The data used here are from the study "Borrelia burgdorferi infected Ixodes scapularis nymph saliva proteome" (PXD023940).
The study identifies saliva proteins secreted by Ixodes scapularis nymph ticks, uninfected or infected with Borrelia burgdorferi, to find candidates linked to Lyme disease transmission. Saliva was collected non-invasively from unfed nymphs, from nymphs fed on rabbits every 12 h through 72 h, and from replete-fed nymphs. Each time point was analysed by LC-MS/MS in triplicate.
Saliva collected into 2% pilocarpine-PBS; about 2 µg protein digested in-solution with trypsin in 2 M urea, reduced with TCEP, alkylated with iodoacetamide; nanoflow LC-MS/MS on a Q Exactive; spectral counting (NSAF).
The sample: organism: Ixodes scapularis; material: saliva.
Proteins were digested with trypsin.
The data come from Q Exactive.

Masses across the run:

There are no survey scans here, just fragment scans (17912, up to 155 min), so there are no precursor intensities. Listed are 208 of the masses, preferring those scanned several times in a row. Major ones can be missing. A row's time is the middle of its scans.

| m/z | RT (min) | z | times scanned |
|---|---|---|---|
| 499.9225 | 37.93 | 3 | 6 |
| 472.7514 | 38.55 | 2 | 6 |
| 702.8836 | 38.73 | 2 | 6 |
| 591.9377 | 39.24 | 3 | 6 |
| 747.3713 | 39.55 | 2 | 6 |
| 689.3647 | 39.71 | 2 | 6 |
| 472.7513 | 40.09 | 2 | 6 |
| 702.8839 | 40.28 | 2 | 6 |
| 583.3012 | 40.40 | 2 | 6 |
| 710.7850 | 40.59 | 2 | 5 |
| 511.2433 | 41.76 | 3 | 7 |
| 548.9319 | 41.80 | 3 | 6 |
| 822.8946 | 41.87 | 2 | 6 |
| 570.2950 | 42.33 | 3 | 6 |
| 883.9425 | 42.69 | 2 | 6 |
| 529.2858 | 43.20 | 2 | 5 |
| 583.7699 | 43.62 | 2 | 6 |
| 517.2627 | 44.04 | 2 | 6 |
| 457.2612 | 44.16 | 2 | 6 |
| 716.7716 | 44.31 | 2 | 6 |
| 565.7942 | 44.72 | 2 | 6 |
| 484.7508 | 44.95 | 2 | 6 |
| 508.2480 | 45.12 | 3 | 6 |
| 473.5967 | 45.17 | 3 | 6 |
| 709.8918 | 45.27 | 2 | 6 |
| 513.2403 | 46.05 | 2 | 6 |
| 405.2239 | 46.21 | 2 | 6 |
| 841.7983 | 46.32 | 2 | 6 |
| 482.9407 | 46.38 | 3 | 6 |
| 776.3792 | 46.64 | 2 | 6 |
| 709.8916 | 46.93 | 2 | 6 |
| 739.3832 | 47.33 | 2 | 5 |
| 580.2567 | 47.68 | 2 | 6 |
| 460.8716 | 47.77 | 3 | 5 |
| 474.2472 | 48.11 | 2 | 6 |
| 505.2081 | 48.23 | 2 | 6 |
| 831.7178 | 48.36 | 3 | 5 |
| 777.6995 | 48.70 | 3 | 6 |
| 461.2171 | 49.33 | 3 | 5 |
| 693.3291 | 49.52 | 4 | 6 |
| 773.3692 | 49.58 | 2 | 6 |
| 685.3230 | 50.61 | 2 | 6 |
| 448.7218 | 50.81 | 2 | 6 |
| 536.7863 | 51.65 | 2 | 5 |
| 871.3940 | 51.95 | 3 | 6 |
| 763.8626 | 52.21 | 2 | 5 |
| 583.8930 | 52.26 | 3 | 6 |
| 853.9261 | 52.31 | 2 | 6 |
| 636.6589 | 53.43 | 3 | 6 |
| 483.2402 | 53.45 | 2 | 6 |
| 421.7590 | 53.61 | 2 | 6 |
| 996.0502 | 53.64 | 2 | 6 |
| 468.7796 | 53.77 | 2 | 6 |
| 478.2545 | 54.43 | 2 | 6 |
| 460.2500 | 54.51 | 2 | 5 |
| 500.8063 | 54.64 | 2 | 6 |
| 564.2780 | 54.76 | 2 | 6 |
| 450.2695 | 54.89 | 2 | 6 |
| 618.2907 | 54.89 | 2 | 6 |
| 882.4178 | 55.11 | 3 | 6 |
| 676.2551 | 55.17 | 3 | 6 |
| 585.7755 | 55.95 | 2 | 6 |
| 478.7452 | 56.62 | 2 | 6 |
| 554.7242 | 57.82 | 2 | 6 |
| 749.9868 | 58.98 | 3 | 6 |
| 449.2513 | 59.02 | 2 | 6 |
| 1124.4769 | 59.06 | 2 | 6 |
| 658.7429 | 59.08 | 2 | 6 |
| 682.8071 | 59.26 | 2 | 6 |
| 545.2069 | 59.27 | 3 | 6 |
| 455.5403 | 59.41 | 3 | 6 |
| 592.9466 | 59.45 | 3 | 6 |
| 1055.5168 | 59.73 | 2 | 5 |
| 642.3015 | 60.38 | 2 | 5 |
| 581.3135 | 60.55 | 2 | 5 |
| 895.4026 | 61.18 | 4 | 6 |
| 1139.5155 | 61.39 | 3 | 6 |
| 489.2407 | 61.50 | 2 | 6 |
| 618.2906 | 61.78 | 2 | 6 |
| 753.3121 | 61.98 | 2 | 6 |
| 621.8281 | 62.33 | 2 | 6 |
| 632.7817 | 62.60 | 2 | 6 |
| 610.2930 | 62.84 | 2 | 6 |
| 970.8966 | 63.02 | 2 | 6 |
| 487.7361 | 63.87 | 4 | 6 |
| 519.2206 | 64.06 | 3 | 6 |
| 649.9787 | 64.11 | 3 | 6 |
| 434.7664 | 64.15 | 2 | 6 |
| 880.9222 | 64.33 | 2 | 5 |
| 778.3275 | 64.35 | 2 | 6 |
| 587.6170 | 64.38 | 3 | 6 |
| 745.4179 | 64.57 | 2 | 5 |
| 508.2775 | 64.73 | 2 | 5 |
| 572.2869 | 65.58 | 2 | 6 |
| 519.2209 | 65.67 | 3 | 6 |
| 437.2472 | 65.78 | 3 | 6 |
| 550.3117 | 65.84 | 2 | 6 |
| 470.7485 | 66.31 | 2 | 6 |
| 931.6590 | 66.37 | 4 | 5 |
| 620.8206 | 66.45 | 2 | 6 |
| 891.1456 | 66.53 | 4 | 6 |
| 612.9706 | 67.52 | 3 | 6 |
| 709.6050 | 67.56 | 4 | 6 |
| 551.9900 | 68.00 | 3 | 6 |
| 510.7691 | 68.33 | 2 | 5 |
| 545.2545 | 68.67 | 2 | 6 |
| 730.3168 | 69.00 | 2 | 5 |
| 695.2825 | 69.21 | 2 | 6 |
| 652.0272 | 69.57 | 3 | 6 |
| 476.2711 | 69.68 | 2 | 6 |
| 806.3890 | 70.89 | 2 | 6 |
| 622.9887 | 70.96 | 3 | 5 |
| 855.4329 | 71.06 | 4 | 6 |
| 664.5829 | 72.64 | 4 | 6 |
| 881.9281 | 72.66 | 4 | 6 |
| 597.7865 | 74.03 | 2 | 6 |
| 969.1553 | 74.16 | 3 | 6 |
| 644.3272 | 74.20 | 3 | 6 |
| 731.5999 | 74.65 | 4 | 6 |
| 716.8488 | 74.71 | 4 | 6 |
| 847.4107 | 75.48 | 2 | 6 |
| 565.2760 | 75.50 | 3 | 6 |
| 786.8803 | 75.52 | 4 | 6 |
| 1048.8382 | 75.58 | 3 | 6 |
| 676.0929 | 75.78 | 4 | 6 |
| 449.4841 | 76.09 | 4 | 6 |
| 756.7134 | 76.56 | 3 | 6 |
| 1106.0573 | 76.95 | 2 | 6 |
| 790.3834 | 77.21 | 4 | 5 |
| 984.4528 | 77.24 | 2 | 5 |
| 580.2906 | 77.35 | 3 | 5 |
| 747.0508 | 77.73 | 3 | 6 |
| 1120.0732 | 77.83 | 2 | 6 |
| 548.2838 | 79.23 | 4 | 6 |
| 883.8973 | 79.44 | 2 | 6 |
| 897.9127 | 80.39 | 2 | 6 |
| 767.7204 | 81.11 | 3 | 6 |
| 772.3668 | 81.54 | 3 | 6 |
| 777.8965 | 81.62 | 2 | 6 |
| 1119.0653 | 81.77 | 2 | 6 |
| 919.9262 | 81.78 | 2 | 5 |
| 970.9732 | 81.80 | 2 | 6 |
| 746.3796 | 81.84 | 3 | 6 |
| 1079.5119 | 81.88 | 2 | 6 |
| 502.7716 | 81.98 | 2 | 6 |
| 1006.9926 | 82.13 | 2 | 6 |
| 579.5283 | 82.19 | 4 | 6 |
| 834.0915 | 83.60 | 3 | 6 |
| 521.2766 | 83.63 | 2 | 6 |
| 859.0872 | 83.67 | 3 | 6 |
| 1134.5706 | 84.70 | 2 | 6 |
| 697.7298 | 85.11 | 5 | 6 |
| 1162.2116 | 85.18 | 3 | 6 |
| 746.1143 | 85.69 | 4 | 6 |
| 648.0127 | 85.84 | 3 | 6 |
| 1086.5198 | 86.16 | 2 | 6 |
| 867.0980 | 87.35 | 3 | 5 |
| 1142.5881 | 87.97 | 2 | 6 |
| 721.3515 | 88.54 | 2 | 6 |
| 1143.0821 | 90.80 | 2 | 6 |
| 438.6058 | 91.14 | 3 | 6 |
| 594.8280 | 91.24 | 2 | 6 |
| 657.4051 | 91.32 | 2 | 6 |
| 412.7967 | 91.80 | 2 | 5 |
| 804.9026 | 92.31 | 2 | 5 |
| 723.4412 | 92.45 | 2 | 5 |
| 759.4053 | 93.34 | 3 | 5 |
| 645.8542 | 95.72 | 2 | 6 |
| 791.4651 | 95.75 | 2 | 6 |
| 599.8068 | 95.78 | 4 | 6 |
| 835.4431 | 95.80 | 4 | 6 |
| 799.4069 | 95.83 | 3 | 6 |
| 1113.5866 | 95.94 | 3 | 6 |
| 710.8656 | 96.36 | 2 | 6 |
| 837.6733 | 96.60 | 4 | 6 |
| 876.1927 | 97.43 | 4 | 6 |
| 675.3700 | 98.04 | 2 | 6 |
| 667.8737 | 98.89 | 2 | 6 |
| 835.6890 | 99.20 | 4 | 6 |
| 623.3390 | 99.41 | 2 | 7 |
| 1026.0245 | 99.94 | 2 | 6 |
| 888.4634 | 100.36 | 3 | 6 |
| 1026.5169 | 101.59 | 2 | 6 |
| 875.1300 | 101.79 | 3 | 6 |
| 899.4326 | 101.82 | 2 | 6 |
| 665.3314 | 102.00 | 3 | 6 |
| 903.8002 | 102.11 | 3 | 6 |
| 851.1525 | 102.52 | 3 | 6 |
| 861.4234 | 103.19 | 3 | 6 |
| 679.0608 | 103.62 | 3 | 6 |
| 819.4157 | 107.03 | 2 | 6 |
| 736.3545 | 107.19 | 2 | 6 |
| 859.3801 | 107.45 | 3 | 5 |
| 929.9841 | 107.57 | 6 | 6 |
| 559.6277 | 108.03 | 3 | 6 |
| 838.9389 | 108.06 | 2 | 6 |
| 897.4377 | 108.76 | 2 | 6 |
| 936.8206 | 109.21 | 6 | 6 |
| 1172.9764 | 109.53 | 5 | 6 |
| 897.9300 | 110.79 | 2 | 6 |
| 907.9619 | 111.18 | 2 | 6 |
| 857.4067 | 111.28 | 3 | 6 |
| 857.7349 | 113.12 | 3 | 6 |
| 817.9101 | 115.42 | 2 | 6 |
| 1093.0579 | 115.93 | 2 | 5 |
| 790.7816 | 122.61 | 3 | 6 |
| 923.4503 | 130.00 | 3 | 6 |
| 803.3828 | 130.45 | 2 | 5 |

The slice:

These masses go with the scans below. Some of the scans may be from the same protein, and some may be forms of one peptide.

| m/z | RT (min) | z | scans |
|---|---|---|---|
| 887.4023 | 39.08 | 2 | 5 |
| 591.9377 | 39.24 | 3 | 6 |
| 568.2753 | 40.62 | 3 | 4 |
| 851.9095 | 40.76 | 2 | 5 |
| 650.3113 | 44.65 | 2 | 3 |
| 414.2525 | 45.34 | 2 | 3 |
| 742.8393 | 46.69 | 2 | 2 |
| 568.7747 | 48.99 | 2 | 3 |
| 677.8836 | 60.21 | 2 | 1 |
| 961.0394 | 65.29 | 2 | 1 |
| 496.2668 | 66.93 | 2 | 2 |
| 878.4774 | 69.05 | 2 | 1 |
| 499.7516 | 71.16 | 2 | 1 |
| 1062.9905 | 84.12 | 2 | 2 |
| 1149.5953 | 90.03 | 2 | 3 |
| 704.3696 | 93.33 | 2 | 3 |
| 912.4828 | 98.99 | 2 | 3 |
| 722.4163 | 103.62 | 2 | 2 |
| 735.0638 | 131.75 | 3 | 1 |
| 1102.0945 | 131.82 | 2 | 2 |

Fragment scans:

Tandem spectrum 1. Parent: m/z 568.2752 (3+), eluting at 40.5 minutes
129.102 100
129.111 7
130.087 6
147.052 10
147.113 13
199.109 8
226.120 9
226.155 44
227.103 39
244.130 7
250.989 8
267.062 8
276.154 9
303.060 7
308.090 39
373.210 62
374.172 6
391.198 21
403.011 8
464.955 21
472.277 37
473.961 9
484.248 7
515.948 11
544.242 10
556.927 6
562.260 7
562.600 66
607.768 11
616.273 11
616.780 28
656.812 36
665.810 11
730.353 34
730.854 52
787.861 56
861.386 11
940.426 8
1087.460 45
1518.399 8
Identified fragments:
147.113,y1
276.154,y2
373.210,y3
472.277,y4
374.172,y6²⁺
861.386,y7
1087.460,y9
544.242,y9²⁺
656.812,y11²⁺
730.353,y12²⁺
787.861,y13²⁺
244.130,b2
391.198,b3
616.273,b10²⁺
665.810,b11²⁺
129.102,y1-H2O
130.087,y1-NH3
226.120,b2-H2O
227.103,b2-NH3
607.768,b10-NH3²⁺
562.600,precursor-NH3³⁺
226.155,internal PK
730.854,y12²⁺ 13C
ID: KDFPKPENC(cam)DVPEK (confidence 0.99)
Protein: Secreted protein, putative (8024257, B7P3Y8)

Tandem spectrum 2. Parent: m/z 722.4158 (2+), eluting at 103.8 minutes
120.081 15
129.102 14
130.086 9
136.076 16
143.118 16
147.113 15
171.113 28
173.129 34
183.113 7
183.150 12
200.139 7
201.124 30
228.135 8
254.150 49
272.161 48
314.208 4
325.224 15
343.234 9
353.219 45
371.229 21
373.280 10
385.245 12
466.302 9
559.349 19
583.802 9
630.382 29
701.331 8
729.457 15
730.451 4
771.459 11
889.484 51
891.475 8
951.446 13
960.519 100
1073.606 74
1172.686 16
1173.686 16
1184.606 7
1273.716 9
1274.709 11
Identified fragments:
147.113,y1
373.280,y3
559.349,y5
630.382,y6
729.457,y7
889.484,y8
960.519,y9
1073.606,y10
1273.716,y12
171.113,b2
272.161,b3
371.229,b4
129.102,y1-H2O
130.086,y1-NH3
254.150,b3-H2O
353.219,b4-H2O
466.302,b5-H2O
143.118,a2
343.234,a4
173.129,internal TV-CO
183.113,internal TV-H2O
201.124,internal TV
228.135,internal VAG
314.208,internal TVI
385.245,internal ATVI
1274.709,y12 13C
ID: VATVIAC(cam)VAGELLK (confidence 0.99)
Protein: Secreted salivary gland peptide, putative (IscW_ISCW003124, B7PBF3)

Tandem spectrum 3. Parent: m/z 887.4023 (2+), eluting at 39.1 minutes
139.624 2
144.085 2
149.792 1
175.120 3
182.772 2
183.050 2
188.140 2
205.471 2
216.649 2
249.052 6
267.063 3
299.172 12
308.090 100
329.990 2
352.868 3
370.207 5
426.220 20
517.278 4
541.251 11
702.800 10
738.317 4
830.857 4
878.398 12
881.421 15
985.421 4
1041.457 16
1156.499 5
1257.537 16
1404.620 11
Identified fragments:
175.120,y1
426.220,y3
541.251,y4
881.421,y7
1041.457,y8
1156.499,y9
1257.537,y10
1404.620,y11
702.800,y11²⁺
738.317,y12²⁺
830.857,y14²⁺
299.172,b3
370.207,b4
517.278,b5
878.398,precursor-H2O²⁺
ID: LGQAFTDC(cam)PKDDHNR (confidence 0.99)
Protein: Secreted protein, putative (8051706, B7P1X2)

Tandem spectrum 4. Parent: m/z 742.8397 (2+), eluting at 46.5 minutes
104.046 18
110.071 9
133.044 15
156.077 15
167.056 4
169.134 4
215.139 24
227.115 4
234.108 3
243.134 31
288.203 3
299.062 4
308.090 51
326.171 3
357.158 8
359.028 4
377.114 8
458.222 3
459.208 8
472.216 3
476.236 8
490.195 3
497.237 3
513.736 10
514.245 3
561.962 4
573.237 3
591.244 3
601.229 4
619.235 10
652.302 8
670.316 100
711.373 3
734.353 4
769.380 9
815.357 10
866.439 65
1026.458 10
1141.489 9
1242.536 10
Identified fragments:
156.077,y1
227.115,y2
472.216,y5
670.316,y7
769.380,y8
866.439,y9
1026.458,y10
513.736,y10²⁺
1141.489,y11
1242.536,y12
243.134,b2
459.208,b4
619.235,b5
815.357,b7
652.302,y7-H2O
326.171,b3-H2O
601.229,b5-H2O
215.139,a2
591.244,a5
357.158,internal C(cam)PV
377.114,internal TDC(cam)
110.071,immonium H
133.044,immonium C(cam)
ID: LETDC(cam)PVPTGSTAH (confidence 0.99)
Protein: Secreted protein, putative (8051706, B7P1X2)

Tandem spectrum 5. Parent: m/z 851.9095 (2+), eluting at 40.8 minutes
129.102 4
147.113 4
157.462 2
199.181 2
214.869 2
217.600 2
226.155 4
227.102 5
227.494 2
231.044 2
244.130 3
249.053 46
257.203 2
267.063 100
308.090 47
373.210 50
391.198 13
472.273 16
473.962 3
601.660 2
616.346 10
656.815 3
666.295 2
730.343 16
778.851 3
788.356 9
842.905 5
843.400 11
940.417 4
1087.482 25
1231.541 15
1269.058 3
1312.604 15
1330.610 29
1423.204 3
Same neutral mass as scan 1, at another charge and at about the same time. Recurring here: that scan's b2, b3, y1, y3, y4, y9, y11²⁺ and y12²⁺.
Identified fragments:
147.113,y1
373.210,y3
472.273,y4
1087.482,y9
1312.604,y11
656.815,y11²⁺
730.343,y12²⁺
244.130,b2
391.198,b3
616.346,b5
1231.541,b10
1330.610,b11
778.851,b13²⁺
129.102,y1-H2O
227.102,b2-NH3
842.905,precursor-H2O²⁺
843.400,precursor-NH3²⁺
226.155,internal PK
ID: KDFPKPENC(cam)DVPEK (confidence 0.90)
Protein: Secreted protein, putative (8024257, B7P3Y8)

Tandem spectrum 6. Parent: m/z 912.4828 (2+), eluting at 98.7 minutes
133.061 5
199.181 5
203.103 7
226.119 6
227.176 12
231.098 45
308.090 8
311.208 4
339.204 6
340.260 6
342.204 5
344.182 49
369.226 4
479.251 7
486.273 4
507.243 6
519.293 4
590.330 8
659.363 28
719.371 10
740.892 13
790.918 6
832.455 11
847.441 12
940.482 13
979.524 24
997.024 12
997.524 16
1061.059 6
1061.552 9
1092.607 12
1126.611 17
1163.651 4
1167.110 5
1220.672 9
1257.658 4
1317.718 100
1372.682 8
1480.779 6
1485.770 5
Identified fragments:
519.293,y5
590.330,y6
719.371,y7
832.455,y8
979.524,y9
1092.607,y10
1163.651,y11
1220.672,y12
1317.718,y13
659.363,y13²⁺
1480.779,y14
740.892,y14²⁺
231.098,b2
344.182,b3
507.243,b4
203.103,a2
479.251,a4
226.119,internal PGA
339.204,internal PGAI
486.273,internal PGAIF
ID: TELYPGAIFLEAGTVSR (confidence 0.99)
Protein: Secreted protein, putative (8024257, B7P3Y8)
Another precursor seems to contribute: LLILDMPENQLTSLPK (2+, m/z 913.01): b2 227.176, b3 340.260, y10 1126.611, y11 1257.658, y12 1372.682, y13 1485.770

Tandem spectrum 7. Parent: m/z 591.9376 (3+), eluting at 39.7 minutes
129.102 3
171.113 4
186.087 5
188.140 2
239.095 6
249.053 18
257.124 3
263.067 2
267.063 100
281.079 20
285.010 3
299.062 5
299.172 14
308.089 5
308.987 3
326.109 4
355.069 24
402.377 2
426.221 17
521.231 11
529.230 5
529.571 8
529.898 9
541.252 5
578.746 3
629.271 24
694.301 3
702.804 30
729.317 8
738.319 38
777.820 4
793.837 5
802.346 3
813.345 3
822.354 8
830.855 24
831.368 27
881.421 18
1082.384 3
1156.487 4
The same neutral mass as scan 3, at another charge. The peaks in common include scan 3's b3, y3, y4, y7, y9, y11²⁺, y12²⁺ and y14²⁺.
Identified fragments:
426.221,y3
541.252,y4
881.421,y7
521.231,y8²⁺
1156.487,y9
578.746,y9²⁺
629.271,y10²⁺
702.804,y11²⁺
738.319,y12²⁺
802.346,y13²⁺
830.855,y14²⁺
171.113,b2
299.172,b3
694.301,y11-NH3²⁺
729.317,y12-H2O²⁺
793.837,y13-NH3²⁺
822.354,y14-NH3²⁺
186.087,internal GQ
257.124,internal GQA
ID: LGQAFTDC(cam)PKDDHNR (confidence 0.99)
Protein: Secreted protein, putative (8051706, B7P1X2)

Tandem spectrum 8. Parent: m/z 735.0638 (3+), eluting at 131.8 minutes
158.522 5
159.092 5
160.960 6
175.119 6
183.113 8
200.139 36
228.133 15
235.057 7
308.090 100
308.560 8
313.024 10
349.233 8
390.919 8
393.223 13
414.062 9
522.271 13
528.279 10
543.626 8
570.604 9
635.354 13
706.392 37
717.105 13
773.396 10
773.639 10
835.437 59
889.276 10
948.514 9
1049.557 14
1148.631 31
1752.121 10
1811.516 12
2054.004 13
Identified fragments:
175.119,y1
393.223,y3
522.271,y4
635.354,y5
706.392,y6
835.437,y7
948.514,y8
1049.557,y9
1148.631,y10
228.133,b2
200.139,a2
159.092,immonium W
ID: NLGTSISPWVVTLEALEAFR (confidence 0.99)
Protein: Fumarylacetoacetase (IscW_ISCW020196, B7Q0D4)

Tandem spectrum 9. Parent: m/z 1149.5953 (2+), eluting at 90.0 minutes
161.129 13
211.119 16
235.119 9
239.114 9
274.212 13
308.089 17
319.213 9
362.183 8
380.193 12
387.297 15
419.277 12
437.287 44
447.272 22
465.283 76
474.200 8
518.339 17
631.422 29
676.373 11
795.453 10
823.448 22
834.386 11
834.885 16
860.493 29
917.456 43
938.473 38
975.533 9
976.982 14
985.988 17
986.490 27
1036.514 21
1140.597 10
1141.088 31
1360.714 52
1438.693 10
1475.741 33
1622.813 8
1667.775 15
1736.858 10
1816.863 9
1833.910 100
Identified fragments: none
ID: unknown

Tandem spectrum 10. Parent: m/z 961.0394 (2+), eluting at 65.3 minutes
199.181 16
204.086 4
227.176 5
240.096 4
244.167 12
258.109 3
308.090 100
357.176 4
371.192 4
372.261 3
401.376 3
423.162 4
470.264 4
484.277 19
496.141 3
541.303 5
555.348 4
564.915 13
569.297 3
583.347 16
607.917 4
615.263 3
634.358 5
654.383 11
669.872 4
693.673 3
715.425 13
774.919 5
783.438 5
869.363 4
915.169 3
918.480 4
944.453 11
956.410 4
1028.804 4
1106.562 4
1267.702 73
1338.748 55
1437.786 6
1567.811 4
Identified fragments:
244.167,y2
372.261,y3
1267.702,y12
634.358,y12²⁺
1338.748,y13
669.872,y13²⁺
783.438,y15²⁺
227.176,b2
484.277,b4
583.347,b5
654.383,b6
555.348,y5-NH3
774.919,y15-NH3²⁺
199.181,a2
240.096,internal EQ-H2O
258.109,internal EQ
357.176,internal EQV
371.192,internal IEQ
470.264,internal IEQV
ID: LIEQVAPNEAVANSLKPK (confidence 0.90)
Protein: Secreted salivary gland peptide, putative (IscW_ISCW003124, B7PBF3)

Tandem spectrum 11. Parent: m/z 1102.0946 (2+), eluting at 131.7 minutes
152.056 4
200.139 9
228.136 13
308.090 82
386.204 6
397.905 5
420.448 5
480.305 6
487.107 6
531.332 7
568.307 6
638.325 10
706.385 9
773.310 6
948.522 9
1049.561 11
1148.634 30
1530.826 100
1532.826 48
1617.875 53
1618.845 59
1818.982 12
Same neutral mass as scan 8, in a different charge state and at about the same time. Recurring here: that scan's b2, y6, y8, y9 and y10.
Identified fragments:
706.385,y6
948.522,y8
1049.561,y9
1148.634,y10
1530.826,y13
1617.875,y14
228.136,b2
386.204,b4
568.307,b6-H2O
200.139,a2
ID: NLGTSISPWVVTLEALEAFR (confidence 0.90)
Protein: Fumarylacetoacetase (IscW_ISCW020196, B7Q0D4)

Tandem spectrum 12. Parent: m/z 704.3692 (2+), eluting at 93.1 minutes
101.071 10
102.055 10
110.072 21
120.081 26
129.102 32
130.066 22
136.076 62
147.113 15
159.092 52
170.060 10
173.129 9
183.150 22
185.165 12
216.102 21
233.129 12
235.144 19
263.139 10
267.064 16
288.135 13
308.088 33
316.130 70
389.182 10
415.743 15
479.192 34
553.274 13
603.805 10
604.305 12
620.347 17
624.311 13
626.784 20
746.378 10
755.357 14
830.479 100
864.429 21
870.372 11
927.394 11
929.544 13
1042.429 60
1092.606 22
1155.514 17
Identified fragments:
147.113,y1
620.347,y6
830.479,y8
415.743,y8²⁺
929.544,y9
1092.606,y10
316.130,b2
479.192,b3
129.102,y1-H2O
288.135,a2
235.144,internal YV-CO
263.139,internal YV
102.055,immonium E
120.081,immonium F
136.076,immonium Y
159.092,immonium W
ID: WEYVPLGPFTAK (confidence 0.90)
Protein: Fumarylacetoacetase (IscW_ISCW020196, B7Q0D4)

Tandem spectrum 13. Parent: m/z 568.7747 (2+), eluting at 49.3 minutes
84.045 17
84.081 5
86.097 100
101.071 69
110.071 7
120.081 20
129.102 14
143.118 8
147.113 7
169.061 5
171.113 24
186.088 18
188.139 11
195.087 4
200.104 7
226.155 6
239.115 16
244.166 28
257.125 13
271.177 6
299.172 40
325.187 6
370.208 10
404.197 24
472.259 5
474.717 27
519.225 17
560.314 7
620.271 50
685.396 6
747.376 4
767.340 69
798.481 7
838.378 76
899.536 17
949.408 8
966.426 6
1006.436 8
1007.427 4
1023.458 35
Relative to scan 3, the neutral mass is about 637.26 Da lighter. Shared peaks include that scan's b3 and b4. Shifted by that mass: that scan's y7 to 244.166 (y2 here), y8 to 404.197 (y3 here), y10 to 620.271 (y5 here).
Identified fragments:
147.113,y1
244.166,y2
404.197,y3
519.225,y4
620.271,y5
767.340,y6
838.378,y7
1023.458,y9
171.113,b2
299.172,b3
370.208,b4
129.102,y1-H2O
226.155,y2-H2O
949.408,y8-NH3
474.717,y8-H2O²⁺
1006.436,y9-NH3
143.118,a2
271.177,a3
186.088,internal GQ
200.104,internal QA
257.125,internal GQA
84.045,immonium Q-NH3
84.081,immonium K-NH3
86.097,immonium L/I
101.071,immonium Q
120.081,immonium F
ID: LGQAFTDC(cam)PK (confidence 0.99)
Protein: Secreted protein, putative (8051706, B7P1X2)

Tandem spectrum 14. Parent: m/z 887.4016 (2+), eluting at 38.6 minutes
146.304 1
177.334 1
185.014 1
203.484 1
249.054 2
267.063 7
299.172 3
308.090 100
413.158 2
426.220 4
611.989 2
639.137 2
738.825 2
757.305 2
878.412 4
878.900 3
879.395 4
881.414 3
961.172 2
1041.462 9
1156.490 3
Same precursor as scan 3. The peaks in common include scan 3's b3, y3, y7, y8 and y9.
Identified fragments:
426.220,y3
881.414,y7
1041.462,y8
1156.490,y9
299.172,b3
878.412,precursor-H2O²⁺
878.900,precursor-NH3²⁺
879.395,precursor-NH3²⁺ 13C
ID: LGQAFTDC(cam)PKDDHNR (confidence 0.90)
Protein: Secreted protein, putative (8051706, B7P1X2)

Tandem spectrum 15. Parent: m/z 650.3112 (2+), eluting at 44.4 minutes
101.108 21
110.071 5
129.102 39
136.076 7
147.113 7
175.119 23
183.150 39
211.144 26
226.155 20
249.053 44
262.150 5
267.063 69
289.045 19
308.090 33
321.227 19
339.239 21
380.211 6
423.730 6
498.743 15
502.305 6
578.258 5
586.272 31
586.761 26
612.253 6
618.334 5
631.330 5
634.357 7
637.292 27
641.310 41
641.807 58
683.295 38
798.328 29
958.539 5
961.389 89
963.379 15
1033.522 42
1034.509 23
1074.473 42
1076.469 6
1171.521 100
Identified fragments:
175.119,y1
612.253,y4
683.295,y5
798.328,y6
961.389,y7
1074.473,y8
1171.521,y9
586.272,y9²⁺
226.155,b2
339.239,b3
502.305,b4
321.227,b3-H2O
101.108,a1
641.310,precursor-H2O²⁺
641.807,precursor-NH3²⁺
183.150,internal PI-CO
211.144,internal PI
136.076,immonium Y
ID: KPIYDAC(cam)YNR (confidence 0.99)
Protein: Secreted protein, putative (8051706, B7P1X2)

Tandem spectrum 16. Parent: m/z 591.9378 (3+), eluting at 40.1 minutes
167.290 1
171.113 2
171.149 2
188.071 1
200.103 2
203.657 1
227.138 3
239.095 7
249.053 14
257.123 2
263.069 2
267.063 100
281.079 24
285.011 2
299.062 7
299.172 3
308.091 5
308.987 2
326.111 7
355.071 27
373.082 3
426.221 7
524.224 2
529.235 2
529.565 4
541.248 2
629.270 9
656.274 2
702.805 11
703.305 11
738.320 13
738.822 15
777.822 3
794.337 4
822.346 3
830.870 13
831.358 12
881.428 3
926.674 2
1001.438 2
The same precursor as scan 7 and at about the same time. Recurring here: that scan's b3, y3, y4, y7, y10²⁺, y11²⁺, y12²⁺ and y14²⁺.
Identified fragments:
426.221,y3
541.248,y4
656.274,y5
881.428,y7
629.270,y10²⁺
702.805,y11²⁺
738.320,y12²⁺
830.870,y14²⁺
171.113,b2
299.172,b3
524.224,y4-NH3
822.346,y14-NH3²⁺
257.123,internal GQA
703.305,y11²⁺ 13C
738.822,y12²⁺ 13C
ID: LGQAFTDC(cam)PKDDHNR (confidence 0.99)
Protein: Secreted protein, putative (8051706, B7P1X2)

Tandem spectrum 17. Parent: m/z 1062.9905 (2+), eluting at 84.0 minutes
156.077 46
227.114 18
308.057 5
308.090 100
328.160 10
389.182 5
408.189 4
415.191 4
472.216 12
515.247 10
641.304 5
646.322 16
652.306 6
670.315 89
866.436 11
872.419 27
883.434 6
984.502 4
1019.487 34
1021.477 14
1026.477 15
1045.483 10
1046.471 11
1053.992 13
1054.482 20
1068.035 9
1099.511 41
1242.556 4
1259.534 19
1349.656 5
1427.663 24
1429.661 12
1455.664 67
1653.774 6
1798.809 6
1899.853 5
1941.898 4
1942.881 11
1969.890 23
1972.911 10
Against scan 4, this peptide measures about 640.30 Da heavier. Shared peaks include scan 4's y1, y2, y5, y7, y9, y10 and y12. Moved by the same mass: that scan's b2 to 883.434 (b7 here), b4 to 1099.511 (b9 here), b5 to 1259.534 (b10 here), b7 to 1455.664 (b12 here).
Identified fragments:
156.077,y1
227.114,y2
328.160,y3
415.191,y4
472.216,y5
670.315,y7
866.436,y9
1026.477,y10
1242.556,y12
641.304,b5
883.434,b7
1099.511,b9
1259.534,b10
1455.664,b12
1653.774,b14
1969.890,b18
652.306,y7-H2O
1427.663,a12
1941.898,a18
1053.992,precursor-H2O²⁺
1054.482,precursor-NH3²⁺
515.247,internal PTGSTA
ID: C(pyrocam)IIDRLETDC(cam)PVPTGSTAH (confidence 0.70)
Protein: Secreted protein, putative (8051706, B7P1X2), if the peptide is right

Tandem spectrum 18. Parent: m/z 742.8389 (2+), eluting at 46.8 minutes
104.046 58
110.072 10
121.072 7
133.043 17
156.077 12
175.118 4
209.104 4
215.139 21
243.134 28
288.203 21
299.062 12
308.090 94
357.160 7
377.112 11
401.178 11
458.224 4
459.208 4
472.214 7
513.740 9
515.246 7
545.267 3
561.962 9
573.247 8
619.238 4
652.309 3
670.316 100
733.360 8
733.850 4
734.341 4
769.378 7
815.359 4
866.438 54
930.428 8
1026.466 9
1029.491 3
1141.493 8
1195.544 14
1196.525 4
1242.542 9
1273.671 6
The same precursor as scan 4 and at about the same time. Recurring here: scan 4's y5, y7, y8, y9, y10, y10²⁺, y11 and y12.
Identified fragments:
156.077,y1
472.214,y5
670.316,y7
769.378,y8
866.438,y9
1026.466,y10
513.740,y10²⁺
1141.493,y11
1242.542,y12
243.134,b2
459.208,b4
619.238,b5
815.359,b7
209.104,y2-H2O
652.309,y7-H2O
215.139,a2
357.160,internal C(cam)PV
377.112,internal TDC(cam)
515.246,internal PTGSTA
110.072,immonium H
133.043,immonium C(cam)
ID: LETDC(cam)PVPTGSTAH (confidence 0.99)
Protein: Secreted protein, putative (8051706, B7P1X2)

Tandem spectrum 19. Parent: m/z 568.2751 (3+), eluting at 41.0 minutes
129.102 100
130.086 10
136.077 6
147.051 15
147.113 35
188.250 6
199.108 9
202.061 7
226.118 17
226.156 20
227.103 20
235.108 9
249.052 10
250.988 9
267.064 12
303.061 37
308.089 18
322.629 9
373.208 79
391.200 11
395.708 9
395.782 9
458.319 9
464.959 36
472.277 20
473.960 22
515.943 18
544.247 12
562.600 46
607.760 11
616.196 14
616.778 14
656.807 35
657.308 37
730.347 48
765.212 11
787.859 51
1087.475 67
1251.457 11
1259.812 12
Same precursor as scan 1. The peaks in common include scan 1's y1, y3, y4, y9, y9²⁺, y11²⁺, y12²⁺ and y13²⁺.
Identified fragments:
147.113,y1
373.208,y3
472.277,y4
1087.475,y9
544.247,y9²⁺
656.807,y11²⁺
730.347,y12²⁺
787.859,y13²⁺
391.200,b3
129.102,y1-H2O
130.086,y1-NH3
226.118,b2-H2O
227.103,b2-NH3
607.760,b10-NH3²⁺
657.308,b11-NH3²⁺
562.600,precursor-NH3³⁺
226.156,internal PK
ID: KDFPKPENC(cam)DVPEK (confidence 0.99)
Protein: Secreted protein, putative (8024257, B7P3Y8)

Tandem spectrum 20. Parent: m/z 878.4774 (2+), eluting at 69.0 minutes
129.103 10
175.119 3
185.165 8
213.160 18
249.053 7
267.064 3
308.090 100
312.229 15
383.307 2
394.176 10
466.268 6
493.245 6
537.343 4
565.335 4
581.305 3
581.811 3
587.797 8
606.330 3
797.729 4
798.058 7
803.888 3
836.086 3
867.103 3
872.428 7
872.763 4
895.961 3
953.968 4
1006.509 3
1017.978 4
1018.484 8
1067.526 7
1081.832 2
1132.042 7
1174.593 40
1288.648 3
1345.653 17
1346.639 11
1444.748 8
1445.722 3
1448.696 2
Identified fragments:
394.176,y3
493.245,y4
606.330,y5
1006.509,y9
1174.593,y11
587.797,y11²⁺
1288.648,y12
1345.653,y13
213.160,b2
312.229,b3
129.103,y1-H2O
565.335,b6-NH3
185.165,a2
ID: VLVVGNPANTNALVC(cam)SK (confidence 0.99)
Protein: Malate dehydrogenase (A0A4D5RGK4)

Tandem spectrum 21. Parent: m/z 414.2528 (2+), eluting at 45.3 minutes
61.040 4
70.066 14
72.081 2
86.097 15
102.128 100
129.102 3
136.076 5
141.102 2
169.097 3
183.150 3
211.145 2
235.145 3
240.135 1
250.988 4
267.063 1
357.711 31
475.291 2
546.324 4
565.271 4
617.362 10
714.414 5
Identified fragments:
475.291,y4
546.324,y5
617.362,y6
714.414,y7
357.711,y7²⁺
211.145,b2
129.102,y1-H2O
183.150,a2
240.135,internal PAA
70.066,immonium P
86.097,immonium L/I
ID: LPAALNTK (confidence 0.99)
Protein: Antimicrobial peptide microplusin (8032482, B7PWP1)

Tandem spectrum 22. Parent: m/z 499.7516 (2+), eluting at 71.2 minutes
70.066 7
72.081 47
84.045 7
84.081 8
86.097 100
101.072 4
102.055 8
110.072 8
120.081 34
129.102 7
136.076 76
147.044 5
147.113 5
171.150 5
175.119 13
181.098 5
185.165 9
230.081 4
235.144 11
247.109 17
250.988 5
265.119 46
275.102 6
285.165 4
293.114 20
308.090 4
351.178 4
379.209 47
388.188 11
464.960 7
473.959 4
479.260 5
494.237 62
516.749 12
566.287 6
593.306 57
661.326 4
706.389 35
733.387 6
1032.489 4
Identified fragments:
175.119,y1
379.209,y3
494.237,y4
593.306,y5
706.389,y6
293.114,b2
275.102,b2-H2O
388.188,b3-H2O
102.055,a1
265.119,a2
72.081,immonium V
84.045,immonium E-H2O
86.097,immonium L/I
120.081,immonium F
136.076,immonium Y
ID: EYLVDGFR (confidence 0.99)
Protein: Secreted protein, putative (8024257, B7P3Y8)

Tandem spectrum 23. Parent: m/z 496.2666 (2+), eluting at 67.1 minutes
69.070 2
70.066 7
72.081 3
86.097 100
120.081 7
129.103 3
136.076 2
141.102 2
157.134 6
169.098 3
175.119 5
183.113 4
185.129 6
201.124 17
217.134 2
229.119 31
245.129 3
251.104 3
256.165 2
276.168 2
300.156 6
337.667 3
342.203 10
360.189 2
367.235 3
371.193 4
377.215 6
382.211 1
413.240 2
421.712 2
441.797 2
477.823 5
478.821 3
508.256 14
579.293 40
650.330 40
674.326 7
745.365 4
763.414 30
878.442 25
Identified fragments:
175.119,y1
276.168,y2
377.215,y3
508.256,y4
579.293,y5
650.330,y6
763.414,y7
382.211,y7²⁺
878.442,y8
229.119,b2
342.203,b3
413.240,b4
360.189,y3-NH3
201.124,a2
157.134,internal LA-CO
185.129,internal LA
256.165,internal LAA
300.156,internal DLA
371.193,internal DLAA
86.097,immonium L/I
ID: IDLAAMTTR (confidence 0.99)
Protein: Secreted protein, putative (8051706, B7P1X2)

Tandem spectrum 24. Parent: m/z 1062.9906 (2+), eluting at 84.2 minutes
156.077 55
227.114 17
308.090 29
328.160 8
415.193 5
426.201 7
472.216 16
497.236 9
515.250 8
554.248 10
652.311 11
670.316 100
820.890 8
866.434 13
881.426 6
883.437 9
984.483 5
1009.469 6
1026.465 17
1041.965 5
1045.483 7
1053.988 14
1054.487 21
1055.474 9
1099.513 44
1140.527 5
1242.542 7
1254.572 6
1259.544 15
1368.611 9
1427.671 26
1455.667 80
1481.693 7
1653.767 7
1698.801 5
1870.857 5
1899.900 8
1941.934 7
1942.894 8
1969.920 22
Compared with scan 4, the neutral mass is about 640.30 Da heavier. The peaks in common include scan 4's y1, y2, y5, y7, y9, y10 and y12. Moved by the same mass: scan 4's b2 to 883.437 (b7 here), b4 to 1099.513 (b9 here), b5 to 1259.544 (b10 here), b7 to 1455.667 (b12 here).
Identified fragments:
156.077,y1
227.114,y2
328.160,y3
415.193,y4
472.216,y5
670.316,y7
866.434,y9
1026.465,y10
1242.542,y12
820.890,y15²⁺
883.437,b7
984.483,b8
1099.513,b9
1259.544,b10
1455.667,b12
1653.767,b14
1969.920,b18
652.311,y7-H2O
1427.671,a12
1053.988,precursor-H2O²⁺
1054.487,precursor-NH3²⁺
515.250,internal PTGSTA
ID: C(pyrocam)IIDRLETDC(cam)PVPTGSTAH (confidence 0.70)
Protein: Secreted protein, putative (8051706, B7P1X2), if the peptide is right

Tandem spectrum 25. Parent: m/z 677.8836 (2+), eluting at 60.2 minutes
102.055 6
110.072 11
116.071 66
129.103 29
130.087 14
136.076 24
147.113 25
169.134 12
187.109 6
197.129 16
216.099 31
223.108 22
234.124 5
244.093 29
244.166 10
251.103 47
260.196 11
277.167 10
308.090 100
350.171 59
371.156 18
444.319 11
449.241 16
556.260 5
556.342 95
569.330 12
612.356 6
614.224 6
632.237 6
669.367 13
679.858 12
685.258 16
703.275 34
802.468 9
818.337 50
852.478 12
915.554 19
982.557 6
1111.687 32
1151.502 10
Identified fragments:
147.113,y1
260.196,y2
444.319,y4
802.468,y7
915.554,y8
556.342,y10²⁺
244.093,b2
129.103,y1-H2O
130.087,y1-NH3
216.099,a2
669.367,precursor-NH3²⁺
102.055,immonium E
ID: NEPVLKDDIALK (confidence 0.99)
Protein: Fumarylacetoacetase (IscW_ISCW020196, B7Q0D4)

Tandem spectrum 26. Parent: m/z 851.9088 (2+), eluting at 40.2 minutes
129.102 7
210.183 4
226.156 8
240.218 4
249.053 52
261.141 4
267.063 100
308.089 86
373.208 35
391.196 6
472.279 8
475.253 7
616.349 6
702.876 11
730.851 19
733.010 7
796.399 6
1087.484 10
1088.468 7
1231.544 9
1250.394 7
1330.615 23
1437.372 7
The same neutral mass as scan 19, at another charge. Recurring here: scan 19's b3, y3, y4 and y9.
Identified fragments:
373.208,y3
472.279,y4
1087.484,y9
391.196,b3
616.349,b5
1231.544,b10
1330.615,b11
129.102,y1-H2O
ID: KDFPKPENC(cam)DVPEK (confidence 0.90)
Protein: Secreted protein, putative (8024257, B7P3Y8)

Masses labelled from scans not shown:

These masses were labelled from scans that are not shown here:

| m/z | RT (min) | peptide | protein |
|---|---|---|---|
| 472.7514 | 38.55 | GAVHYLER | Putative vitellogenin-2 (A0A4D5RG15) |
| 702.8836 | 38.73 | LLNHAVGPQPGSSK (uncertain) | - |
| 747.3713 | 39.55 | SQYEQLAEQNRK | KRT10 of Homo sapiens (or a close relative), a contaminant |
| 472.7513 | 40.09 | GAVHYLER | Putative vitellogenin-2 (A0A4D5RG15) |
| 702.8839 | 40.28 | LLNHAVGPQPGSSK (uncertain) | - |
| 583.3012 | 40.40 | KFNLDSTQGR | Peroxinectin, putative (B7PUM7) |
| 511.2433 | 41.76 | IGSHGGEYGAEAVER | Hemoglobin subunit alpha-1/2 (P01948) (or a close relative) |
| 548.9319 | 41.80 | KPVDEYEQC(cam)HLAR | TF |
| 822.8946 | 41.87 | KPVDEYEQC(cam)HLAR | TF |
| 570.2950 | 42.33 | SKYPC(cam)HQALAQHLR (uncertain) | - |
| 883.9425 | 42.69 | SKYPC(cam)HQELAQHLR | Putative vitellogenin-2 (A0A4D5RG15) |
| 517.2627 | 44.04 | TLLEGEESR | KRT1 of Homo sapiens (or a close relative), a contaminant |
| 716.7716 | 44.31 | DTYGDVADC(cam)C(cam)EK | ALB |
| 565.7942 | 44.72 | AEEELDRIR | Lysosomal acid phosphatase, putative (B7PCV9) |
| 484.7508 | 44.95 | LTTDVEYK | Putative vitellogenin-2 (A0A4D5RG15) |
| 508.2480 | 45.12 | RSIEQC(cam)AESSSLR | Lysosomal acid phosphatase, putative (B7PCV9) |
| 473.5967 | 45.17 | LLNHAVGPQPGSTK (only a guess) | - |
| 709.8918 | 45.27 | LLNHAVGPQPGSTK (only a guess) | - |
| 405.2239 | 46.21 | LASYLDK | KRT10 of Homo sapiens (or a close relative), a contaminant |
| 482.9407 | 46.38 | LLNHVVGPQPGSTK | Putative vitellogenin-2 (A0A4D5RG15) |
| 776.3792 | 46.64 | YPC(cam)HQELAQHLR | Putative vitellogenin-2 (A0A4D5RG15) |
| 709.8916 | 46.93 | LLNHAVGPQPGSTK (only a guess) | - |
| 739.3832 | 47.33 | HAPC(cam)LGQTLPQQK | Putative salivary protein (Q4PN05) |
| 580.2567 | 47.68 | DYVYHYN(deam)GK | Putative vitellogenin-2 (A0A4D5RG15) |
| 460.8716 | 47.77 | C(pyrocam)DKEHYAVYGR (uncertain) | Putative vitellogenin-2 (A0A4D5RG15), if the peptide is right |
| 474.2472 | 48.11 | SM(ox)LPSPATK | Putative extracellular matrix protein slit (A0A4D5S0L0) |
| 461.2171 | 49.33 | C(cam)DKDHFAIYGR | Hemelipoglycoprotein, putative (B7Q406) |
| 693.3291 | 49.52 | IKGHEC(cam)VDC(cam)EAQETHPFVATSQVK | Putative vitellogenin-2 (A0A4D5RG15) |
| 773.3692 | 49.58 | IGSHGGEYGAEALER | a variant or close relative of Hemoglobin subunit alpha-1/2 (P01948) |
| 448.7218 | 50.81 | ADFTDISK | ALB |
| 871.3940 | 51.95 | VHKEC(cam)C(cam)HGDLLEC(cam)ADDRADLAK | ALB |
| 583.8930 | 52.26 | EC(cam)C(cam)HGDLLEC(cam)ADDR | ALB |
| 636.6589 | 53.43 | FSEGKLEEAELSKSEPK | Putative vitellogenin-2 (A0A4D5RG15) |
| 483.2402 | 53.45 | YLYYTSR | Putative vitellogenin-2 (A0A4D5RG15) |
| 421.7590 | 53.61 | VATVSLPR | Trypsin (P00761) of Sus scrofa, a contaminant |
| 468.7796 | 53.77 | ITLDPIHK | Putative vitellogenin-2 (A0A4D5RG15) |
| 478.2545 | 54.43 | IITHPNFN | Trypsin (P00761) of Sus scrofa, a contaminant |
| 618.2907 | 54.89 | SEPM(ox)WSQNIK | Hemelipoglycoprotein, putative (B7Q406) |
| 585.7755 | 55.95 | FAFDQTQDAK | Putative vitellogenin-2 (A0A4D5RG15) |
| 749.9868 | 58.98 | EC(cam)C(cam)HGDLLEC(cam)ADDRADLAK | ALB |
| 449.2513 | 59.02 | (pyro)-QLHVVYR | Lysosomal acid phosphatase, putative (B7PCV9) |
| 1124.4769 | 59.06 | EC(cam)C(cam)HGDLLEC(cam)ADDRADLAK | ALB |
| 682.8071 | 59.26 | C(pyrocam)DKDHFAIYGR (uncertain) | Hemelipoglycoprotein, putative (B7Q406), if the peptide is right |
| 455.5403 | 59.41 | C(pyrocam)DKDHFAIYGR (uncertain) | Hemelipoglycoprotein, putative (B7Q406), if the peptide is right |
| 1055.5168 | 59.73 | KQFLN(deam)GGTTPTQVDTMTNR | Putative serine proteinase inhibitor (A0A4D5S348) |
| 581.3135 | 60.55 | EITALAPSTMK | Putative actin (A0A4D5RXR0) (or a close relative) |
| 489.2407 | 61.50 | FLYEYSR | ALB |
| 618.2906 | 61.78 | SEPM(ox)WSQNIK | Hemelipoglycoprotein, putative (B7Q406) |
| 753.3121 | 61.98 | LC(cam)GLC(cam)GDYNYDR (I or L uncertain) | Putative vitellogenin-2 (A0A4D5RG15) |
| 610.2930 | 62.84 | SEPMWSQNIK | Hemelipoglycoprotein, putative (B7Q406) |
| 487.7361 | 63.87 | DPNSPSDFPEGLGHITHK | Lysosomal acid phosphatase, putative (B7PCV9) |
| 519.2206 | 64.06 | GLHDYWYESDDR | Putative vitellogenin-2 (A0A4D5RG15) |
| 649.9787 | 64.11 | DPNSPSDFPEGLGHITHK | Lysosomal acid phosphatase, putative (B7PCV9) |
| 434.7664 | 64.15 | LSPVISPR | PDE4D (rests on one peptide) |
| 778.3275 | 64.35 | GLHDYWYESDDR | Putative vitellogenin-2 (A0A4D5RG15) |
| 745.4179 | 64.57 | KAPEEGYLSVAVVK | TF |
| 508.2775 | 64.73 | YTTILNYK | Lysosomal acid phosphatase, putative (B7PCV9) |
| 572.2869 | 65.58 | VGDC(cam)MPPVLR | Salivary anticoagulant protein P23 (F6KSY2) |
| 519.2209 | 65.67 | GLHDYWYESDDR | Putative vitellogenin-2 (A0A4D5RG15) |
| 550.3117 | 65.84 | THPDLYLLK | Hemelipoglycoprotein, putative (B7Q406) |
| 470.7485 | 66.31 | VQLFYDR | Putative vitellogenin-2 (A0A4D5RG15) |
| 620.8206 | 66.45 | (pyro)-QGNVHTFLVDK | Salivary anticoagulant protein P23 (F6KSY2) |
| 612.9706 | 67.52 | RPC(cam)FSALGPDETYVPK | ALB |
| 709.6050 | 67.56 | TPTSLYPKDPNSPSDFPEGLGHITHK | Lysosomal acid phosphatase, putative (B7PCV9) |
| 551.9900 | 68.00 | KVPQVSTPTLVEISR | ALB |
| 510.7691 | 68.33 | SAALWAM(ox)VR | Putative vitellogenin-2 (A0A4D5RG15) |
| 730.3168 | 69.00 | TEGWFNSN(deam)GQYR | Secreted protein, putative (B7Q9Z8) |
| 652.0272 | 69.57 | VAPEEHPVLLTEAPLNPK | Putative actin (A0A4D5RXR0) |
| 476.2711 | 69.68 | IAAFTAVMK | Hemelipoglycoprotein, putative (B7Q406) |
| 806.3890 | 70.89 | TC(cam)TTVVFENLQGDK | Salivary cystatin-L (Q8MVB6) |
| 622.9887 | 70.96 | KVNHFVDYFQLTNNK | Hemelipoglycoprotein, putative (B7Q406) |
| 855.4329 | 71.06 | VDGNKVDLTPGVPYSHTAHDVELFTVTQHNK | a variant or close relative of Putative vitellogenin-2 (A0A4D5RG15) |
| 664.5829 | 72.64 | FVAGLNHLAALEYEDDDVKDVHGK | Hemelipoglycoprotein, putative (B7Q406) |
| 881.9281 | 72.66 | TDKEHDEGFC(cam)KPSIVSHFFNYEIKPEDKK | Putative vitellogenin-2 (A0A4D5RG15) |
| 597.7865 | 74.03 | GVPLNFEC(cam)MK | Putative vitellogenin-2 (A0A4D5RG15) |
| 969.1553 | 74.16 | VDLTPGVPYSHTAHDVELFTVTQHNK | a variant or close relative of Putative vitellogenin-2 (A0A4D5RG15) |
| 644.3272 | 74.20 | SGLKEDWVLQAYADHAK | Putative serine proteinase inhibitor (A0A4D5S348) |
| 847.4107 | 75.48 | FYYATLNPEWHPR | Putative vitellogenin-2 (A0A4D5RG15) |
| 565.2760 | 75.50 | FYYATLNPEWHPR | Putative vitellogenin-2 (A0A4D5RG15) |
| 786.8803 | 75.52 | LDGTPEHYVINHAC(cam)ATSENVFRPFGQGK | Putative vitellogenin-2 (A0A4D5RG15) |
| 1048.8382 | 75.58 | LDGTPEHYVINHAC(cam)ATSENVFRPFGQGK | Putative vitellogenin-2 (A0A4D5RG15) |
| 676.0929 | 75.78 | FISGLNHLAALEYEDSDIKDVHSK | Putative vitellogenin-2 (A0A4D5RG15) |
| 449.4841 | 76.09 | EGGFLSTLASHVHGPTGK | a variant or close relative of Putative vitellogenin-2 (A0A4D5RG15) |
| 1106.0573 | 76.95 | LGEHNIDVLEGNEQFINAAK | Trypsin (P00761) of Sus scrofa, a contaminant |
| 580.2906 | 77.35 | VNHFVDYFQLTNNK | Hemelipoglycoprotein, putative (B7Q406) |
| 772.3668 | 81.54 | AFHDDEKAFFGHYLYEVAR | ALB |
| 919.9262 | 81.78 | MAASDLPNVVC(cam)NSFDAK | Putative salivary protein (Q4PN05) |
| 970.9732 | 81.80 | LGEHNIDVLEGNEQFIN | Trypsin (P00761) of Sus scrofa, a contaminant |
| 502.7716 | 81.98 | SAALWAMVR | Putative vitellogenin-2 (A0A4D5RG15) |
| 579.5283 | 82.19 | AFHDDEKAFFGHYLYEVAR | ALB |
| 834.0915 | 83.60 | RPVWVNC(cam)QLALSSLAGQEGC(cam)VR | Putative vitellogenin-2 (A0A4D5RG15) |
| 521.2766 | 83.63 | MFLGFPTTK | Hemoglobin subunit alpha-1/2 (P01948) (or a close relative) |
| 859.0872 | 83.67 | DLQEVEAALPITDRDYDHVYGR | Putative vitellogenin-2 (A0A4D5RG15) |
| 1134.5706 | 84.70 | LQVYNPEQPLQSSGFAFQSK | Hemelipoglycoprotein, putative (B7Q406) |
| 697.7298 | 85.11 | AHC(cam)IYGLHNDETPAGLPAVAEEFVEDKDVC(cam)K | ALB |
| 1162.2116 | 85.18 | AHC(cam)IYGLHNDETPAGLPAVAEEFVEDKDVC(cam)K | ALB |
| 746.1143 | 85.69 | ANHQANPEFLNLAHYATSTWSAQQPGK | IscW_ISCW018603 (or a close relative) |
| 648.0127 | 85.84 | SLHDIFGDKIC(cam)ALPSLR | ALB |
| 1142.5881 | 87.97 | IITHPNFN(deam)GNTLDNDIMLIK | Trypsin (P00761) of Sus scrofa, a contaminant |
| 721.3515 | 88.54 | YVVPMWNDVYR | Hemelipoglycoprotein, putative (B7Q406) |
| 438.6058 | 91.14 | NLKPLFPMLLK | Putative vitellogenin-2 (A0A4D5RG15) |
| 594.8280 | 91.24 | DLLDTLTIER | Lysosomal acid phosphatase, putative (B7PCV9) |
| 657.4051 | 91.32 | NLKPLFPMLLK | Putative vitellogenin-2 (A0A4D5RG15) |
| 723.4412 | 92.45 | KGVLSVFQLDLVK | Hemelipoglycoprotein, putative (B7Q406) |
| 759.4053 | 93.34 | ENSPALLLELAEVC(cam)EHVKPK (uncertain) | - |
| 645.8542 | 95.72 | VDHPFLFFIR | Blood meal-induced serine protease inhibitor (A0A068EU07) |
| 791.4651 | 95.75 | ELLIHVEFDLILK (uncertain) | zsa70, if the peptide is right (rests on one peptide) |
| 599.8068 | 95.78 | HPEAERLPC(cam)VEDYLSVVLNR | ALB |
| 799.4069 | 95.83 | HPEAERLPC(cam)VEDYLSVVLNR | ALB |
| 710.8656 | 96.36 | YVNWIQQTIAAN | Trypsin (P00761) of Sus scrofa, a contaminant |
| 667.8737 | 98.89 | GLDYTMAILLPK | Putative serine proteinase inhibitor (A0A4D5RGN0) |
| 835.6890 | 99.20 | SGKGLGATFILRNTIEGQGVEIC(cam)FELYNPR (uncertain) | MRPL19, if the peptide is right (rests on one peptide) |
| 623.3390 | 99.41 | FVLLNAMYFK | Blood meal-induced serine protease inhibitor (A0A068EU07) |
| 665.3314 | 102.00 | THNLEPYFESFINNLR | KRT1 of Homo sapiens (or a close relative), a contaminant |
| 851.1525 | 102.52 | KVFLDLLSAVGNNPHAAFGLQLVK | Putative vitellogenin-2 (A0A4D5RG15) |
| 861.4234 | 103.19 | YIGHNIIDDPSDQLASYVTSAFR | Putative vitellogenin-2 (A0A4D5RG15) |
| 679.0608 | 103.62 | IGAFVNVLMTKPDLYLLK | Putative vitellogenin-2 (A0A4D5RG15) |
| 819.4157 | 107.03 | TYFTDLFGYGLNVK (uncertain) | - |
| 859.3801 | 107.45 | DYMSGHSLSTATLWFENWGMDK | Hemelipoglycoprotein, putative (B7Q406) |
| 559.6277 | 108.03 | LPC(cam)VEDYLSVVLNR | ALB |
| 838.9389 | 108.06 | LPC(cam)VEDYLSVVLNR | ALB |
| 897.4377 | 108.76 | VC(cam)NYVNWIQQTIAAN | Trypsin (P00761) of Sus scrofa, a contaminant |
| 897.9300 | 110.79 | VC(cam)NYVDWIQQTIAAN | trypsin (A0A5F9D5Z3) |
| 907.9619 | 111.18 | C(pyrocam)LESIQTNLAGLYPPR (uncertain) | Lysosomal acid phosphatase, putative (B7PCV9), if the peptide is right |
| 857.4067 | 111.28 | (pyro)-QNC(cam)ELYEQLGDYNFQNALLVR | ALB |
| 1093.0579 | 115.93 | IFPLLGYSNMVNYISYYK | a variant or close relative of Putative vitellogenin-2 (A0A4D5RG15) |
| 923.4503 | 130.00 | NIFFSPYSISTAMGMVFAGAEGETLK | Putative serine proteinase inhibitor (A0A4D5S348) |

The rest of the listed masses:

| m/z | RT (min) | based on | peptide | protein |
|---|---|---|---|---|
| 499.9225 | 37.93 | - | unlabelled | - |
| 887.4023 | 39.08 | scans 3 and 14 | LGQAFTDC(cam)PKDDHNR | Secreted protein, putative (B7P1X2) |
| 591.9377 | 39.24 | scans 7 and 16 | LGQAFTDC(cam)PKDDHNR | Secreted protein, putative (B7P1X2) |
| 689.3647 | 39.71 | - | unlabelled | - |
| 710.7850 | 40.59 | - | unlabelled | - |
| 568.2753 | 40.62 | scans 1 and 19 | KDFPKPENC(cam)DVPEK | Secreted protein, putative (B7P3Y8) |
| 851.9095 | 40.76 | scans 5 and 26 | KDFPKPENC(cam)DVPEK | Secreted protein, putative (B7P3Y8) |
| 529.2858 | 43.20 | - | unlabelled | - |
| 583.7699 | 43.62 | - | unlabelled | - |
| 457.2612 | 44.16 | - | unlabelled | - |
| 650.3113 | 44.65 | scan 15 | KPIYDAC(cam)YNR | Secreted protein, putative (B7P1X2) |
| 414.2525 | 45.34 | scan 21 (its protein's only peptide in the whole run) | LPAALNTK | Antimicrobial peptide microplusin (B7PWP1) (rests on one peptide) |
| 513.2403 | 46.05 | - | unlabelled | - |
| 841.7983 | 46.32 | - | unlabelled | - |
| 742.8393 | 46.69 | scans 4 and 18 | LETDC(cam)PVPTGSTAH | Secreted protein, putative (B7P1X2) |
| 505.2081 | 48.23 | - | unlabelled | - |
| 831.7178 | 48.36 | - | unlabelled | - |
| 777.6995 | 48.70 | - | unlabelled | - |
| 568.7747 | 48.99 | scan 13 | LGQAFTDC(cam)PK | Secreted protein, putative (B7P1X2) |
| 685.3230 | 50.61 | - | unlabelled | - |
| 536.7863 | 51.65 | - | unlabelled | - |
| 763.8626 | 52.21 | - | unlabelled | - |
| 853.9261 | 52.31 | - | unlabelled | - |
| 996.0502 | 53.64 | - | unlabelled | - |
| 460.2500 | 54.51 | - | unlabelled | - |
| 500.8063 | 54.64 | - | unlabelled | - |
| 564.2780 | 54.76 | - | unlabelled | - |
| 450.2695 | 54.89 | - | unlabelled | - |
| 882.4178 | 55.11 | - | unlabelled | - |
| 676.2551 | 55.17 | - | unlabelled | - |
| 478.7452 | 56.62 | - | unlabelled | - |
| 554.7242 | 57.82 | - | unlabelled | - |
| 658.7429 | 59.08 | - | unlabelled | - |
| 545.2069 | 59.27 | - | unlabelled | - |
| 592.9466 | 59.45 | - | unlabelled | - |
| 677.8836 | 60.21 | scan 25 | NEPVLKDDIALK | Fumarylacetoacetase (B7Q0D4) |
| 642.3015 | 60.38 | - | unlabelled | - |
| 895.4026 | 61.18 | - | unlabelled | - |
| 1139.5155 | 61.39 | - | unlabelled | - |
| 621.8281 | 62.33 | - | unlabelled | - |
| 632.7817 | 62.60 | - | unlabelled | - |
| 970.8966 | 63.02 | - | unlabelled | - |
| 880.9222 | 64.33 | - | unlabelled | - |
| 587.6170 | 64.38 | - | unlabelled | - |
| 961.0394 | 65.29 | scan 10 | LIEQVAPNEAVANSLKPK | Secreted salivary gland peptide, putative (B7PBF3) |
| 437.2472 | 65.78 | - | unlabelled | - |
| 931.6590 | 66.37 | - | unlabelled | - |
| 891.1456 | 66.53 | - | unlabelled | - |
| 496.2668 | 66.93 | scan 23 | IDLAAMTTR | Secreted protein, putative (B7P1X2) |
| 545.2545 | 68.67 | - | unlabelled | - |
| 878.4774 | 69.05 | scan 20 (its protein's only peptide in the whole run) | VLVVGNPANTNALVC(cam)SK | Malate dehydrogenase (A0A4D5RGK4) (rests on one peptide) |
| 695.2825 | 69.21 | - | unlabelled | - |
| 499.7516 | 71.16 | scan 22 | EYLVDGFR | Secreted protein, putative (B7P3Y8) |
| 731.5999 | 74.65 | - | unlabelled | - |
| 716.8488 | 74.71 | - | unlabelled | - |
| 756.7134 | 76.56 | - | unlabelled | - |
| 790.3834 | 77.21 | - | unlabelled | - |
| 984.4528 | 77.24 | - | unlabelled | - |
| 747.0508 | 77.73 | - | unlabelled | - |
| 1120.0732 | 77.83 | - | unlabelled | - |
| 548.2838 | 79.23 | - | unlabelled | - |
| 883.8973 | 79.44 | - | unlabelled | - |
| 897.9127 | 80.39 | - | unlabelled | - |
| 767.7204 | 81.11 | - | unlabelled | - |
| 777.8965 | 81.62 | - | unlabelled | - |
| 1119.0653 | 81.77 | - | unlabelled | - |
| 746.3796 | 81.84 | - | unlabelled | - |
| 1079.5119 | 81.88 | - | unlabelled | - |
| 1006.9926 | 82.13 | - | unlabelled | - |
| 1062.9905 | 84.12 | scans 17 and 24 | C(pyrocam)IIDRLETDC(cam)PVPTGSTAH (uncertain) | Secreted protein, putative (B7P1X2), if the peptide is right |
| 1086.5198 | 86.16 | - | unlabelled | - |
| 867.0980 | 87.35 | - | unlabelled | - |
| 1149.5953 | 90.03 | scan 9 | unlabelled | - |
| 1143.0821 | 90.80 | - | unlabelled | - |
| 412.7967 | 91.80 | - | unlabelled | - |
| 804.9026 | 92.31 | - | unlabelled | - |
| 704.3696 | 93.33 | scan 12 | WEYVPLGPFTAK | Fumarylacetoacetase (B7Q0D4) |
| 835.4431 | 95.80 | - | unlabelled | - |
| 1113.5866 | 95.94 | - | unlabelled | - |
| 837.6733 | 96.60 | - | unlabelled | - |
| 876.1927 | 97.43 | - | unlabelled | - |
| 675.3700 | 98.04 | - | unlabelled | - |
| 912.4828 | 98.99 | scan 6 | TELYPGAIFLEAGTVSR | Secreted protein, putative (B7P3Y8) |
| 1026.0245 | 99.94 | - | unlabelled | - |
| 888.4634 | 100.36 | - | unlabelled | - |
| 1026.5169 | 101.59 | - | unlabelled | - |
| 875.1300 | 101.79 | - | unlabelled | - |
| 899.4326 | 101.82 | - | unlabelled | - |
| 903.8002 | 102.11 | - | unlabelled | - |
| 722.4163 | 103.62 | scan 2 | VATVIAC(cam)VAGELLK | Secreted salivary gland peptide, putative (B7PBF3) |
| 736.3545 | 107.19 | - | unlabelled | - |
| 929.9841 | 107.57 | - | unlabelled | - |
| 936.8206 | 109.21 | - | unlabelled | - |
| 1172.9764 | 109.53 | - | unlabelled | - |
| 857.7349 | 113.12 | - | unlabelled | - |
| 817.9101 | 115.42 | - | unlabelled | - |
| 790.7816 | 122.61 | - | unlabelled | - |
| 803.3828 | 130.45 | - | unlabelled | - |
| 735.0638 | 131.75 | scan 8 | NLGTSISPWVVTLEALEAFR | Fumarylacetoacetase (B7Q0D4) |
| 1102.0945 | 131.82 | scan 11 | NLGTSISPWVVTLEALEAFR | Fumarylacetoacetase (B7Q0D4) |

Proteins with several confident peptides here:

- Scans 1, 5, 6, 19, 22 and 26: 3 peptides of Secreted protein, putative (8024257, B7P3Y8). These scans cover residues 19-32 and 49-73 of its 207 residues.
- Scans 2 and 10: 2 peptides of Secreted salivary gland peptide, putative (IscW_ISCW003124, B7PBF3). These scans cover residues 130-161 of its 167 residues.
- Scans 3, 4, 7, 13, 14, 15, 16, 18 and 23: 5 peptides of Secreted protein, putative (8051706, B7P1X2). These scans cover residues 44-53, 81-89, 97-111 and 124-137 of its 137 residues. Scans 17 and 24 may belong here too.
- Scans 8, 11, 12 and 25: 3 peptides of Fumarylacetoacetase (IscW_ISCW020196, B7Q0D4). These scans cover residues 133-144 and 283-314 of its 459 residues.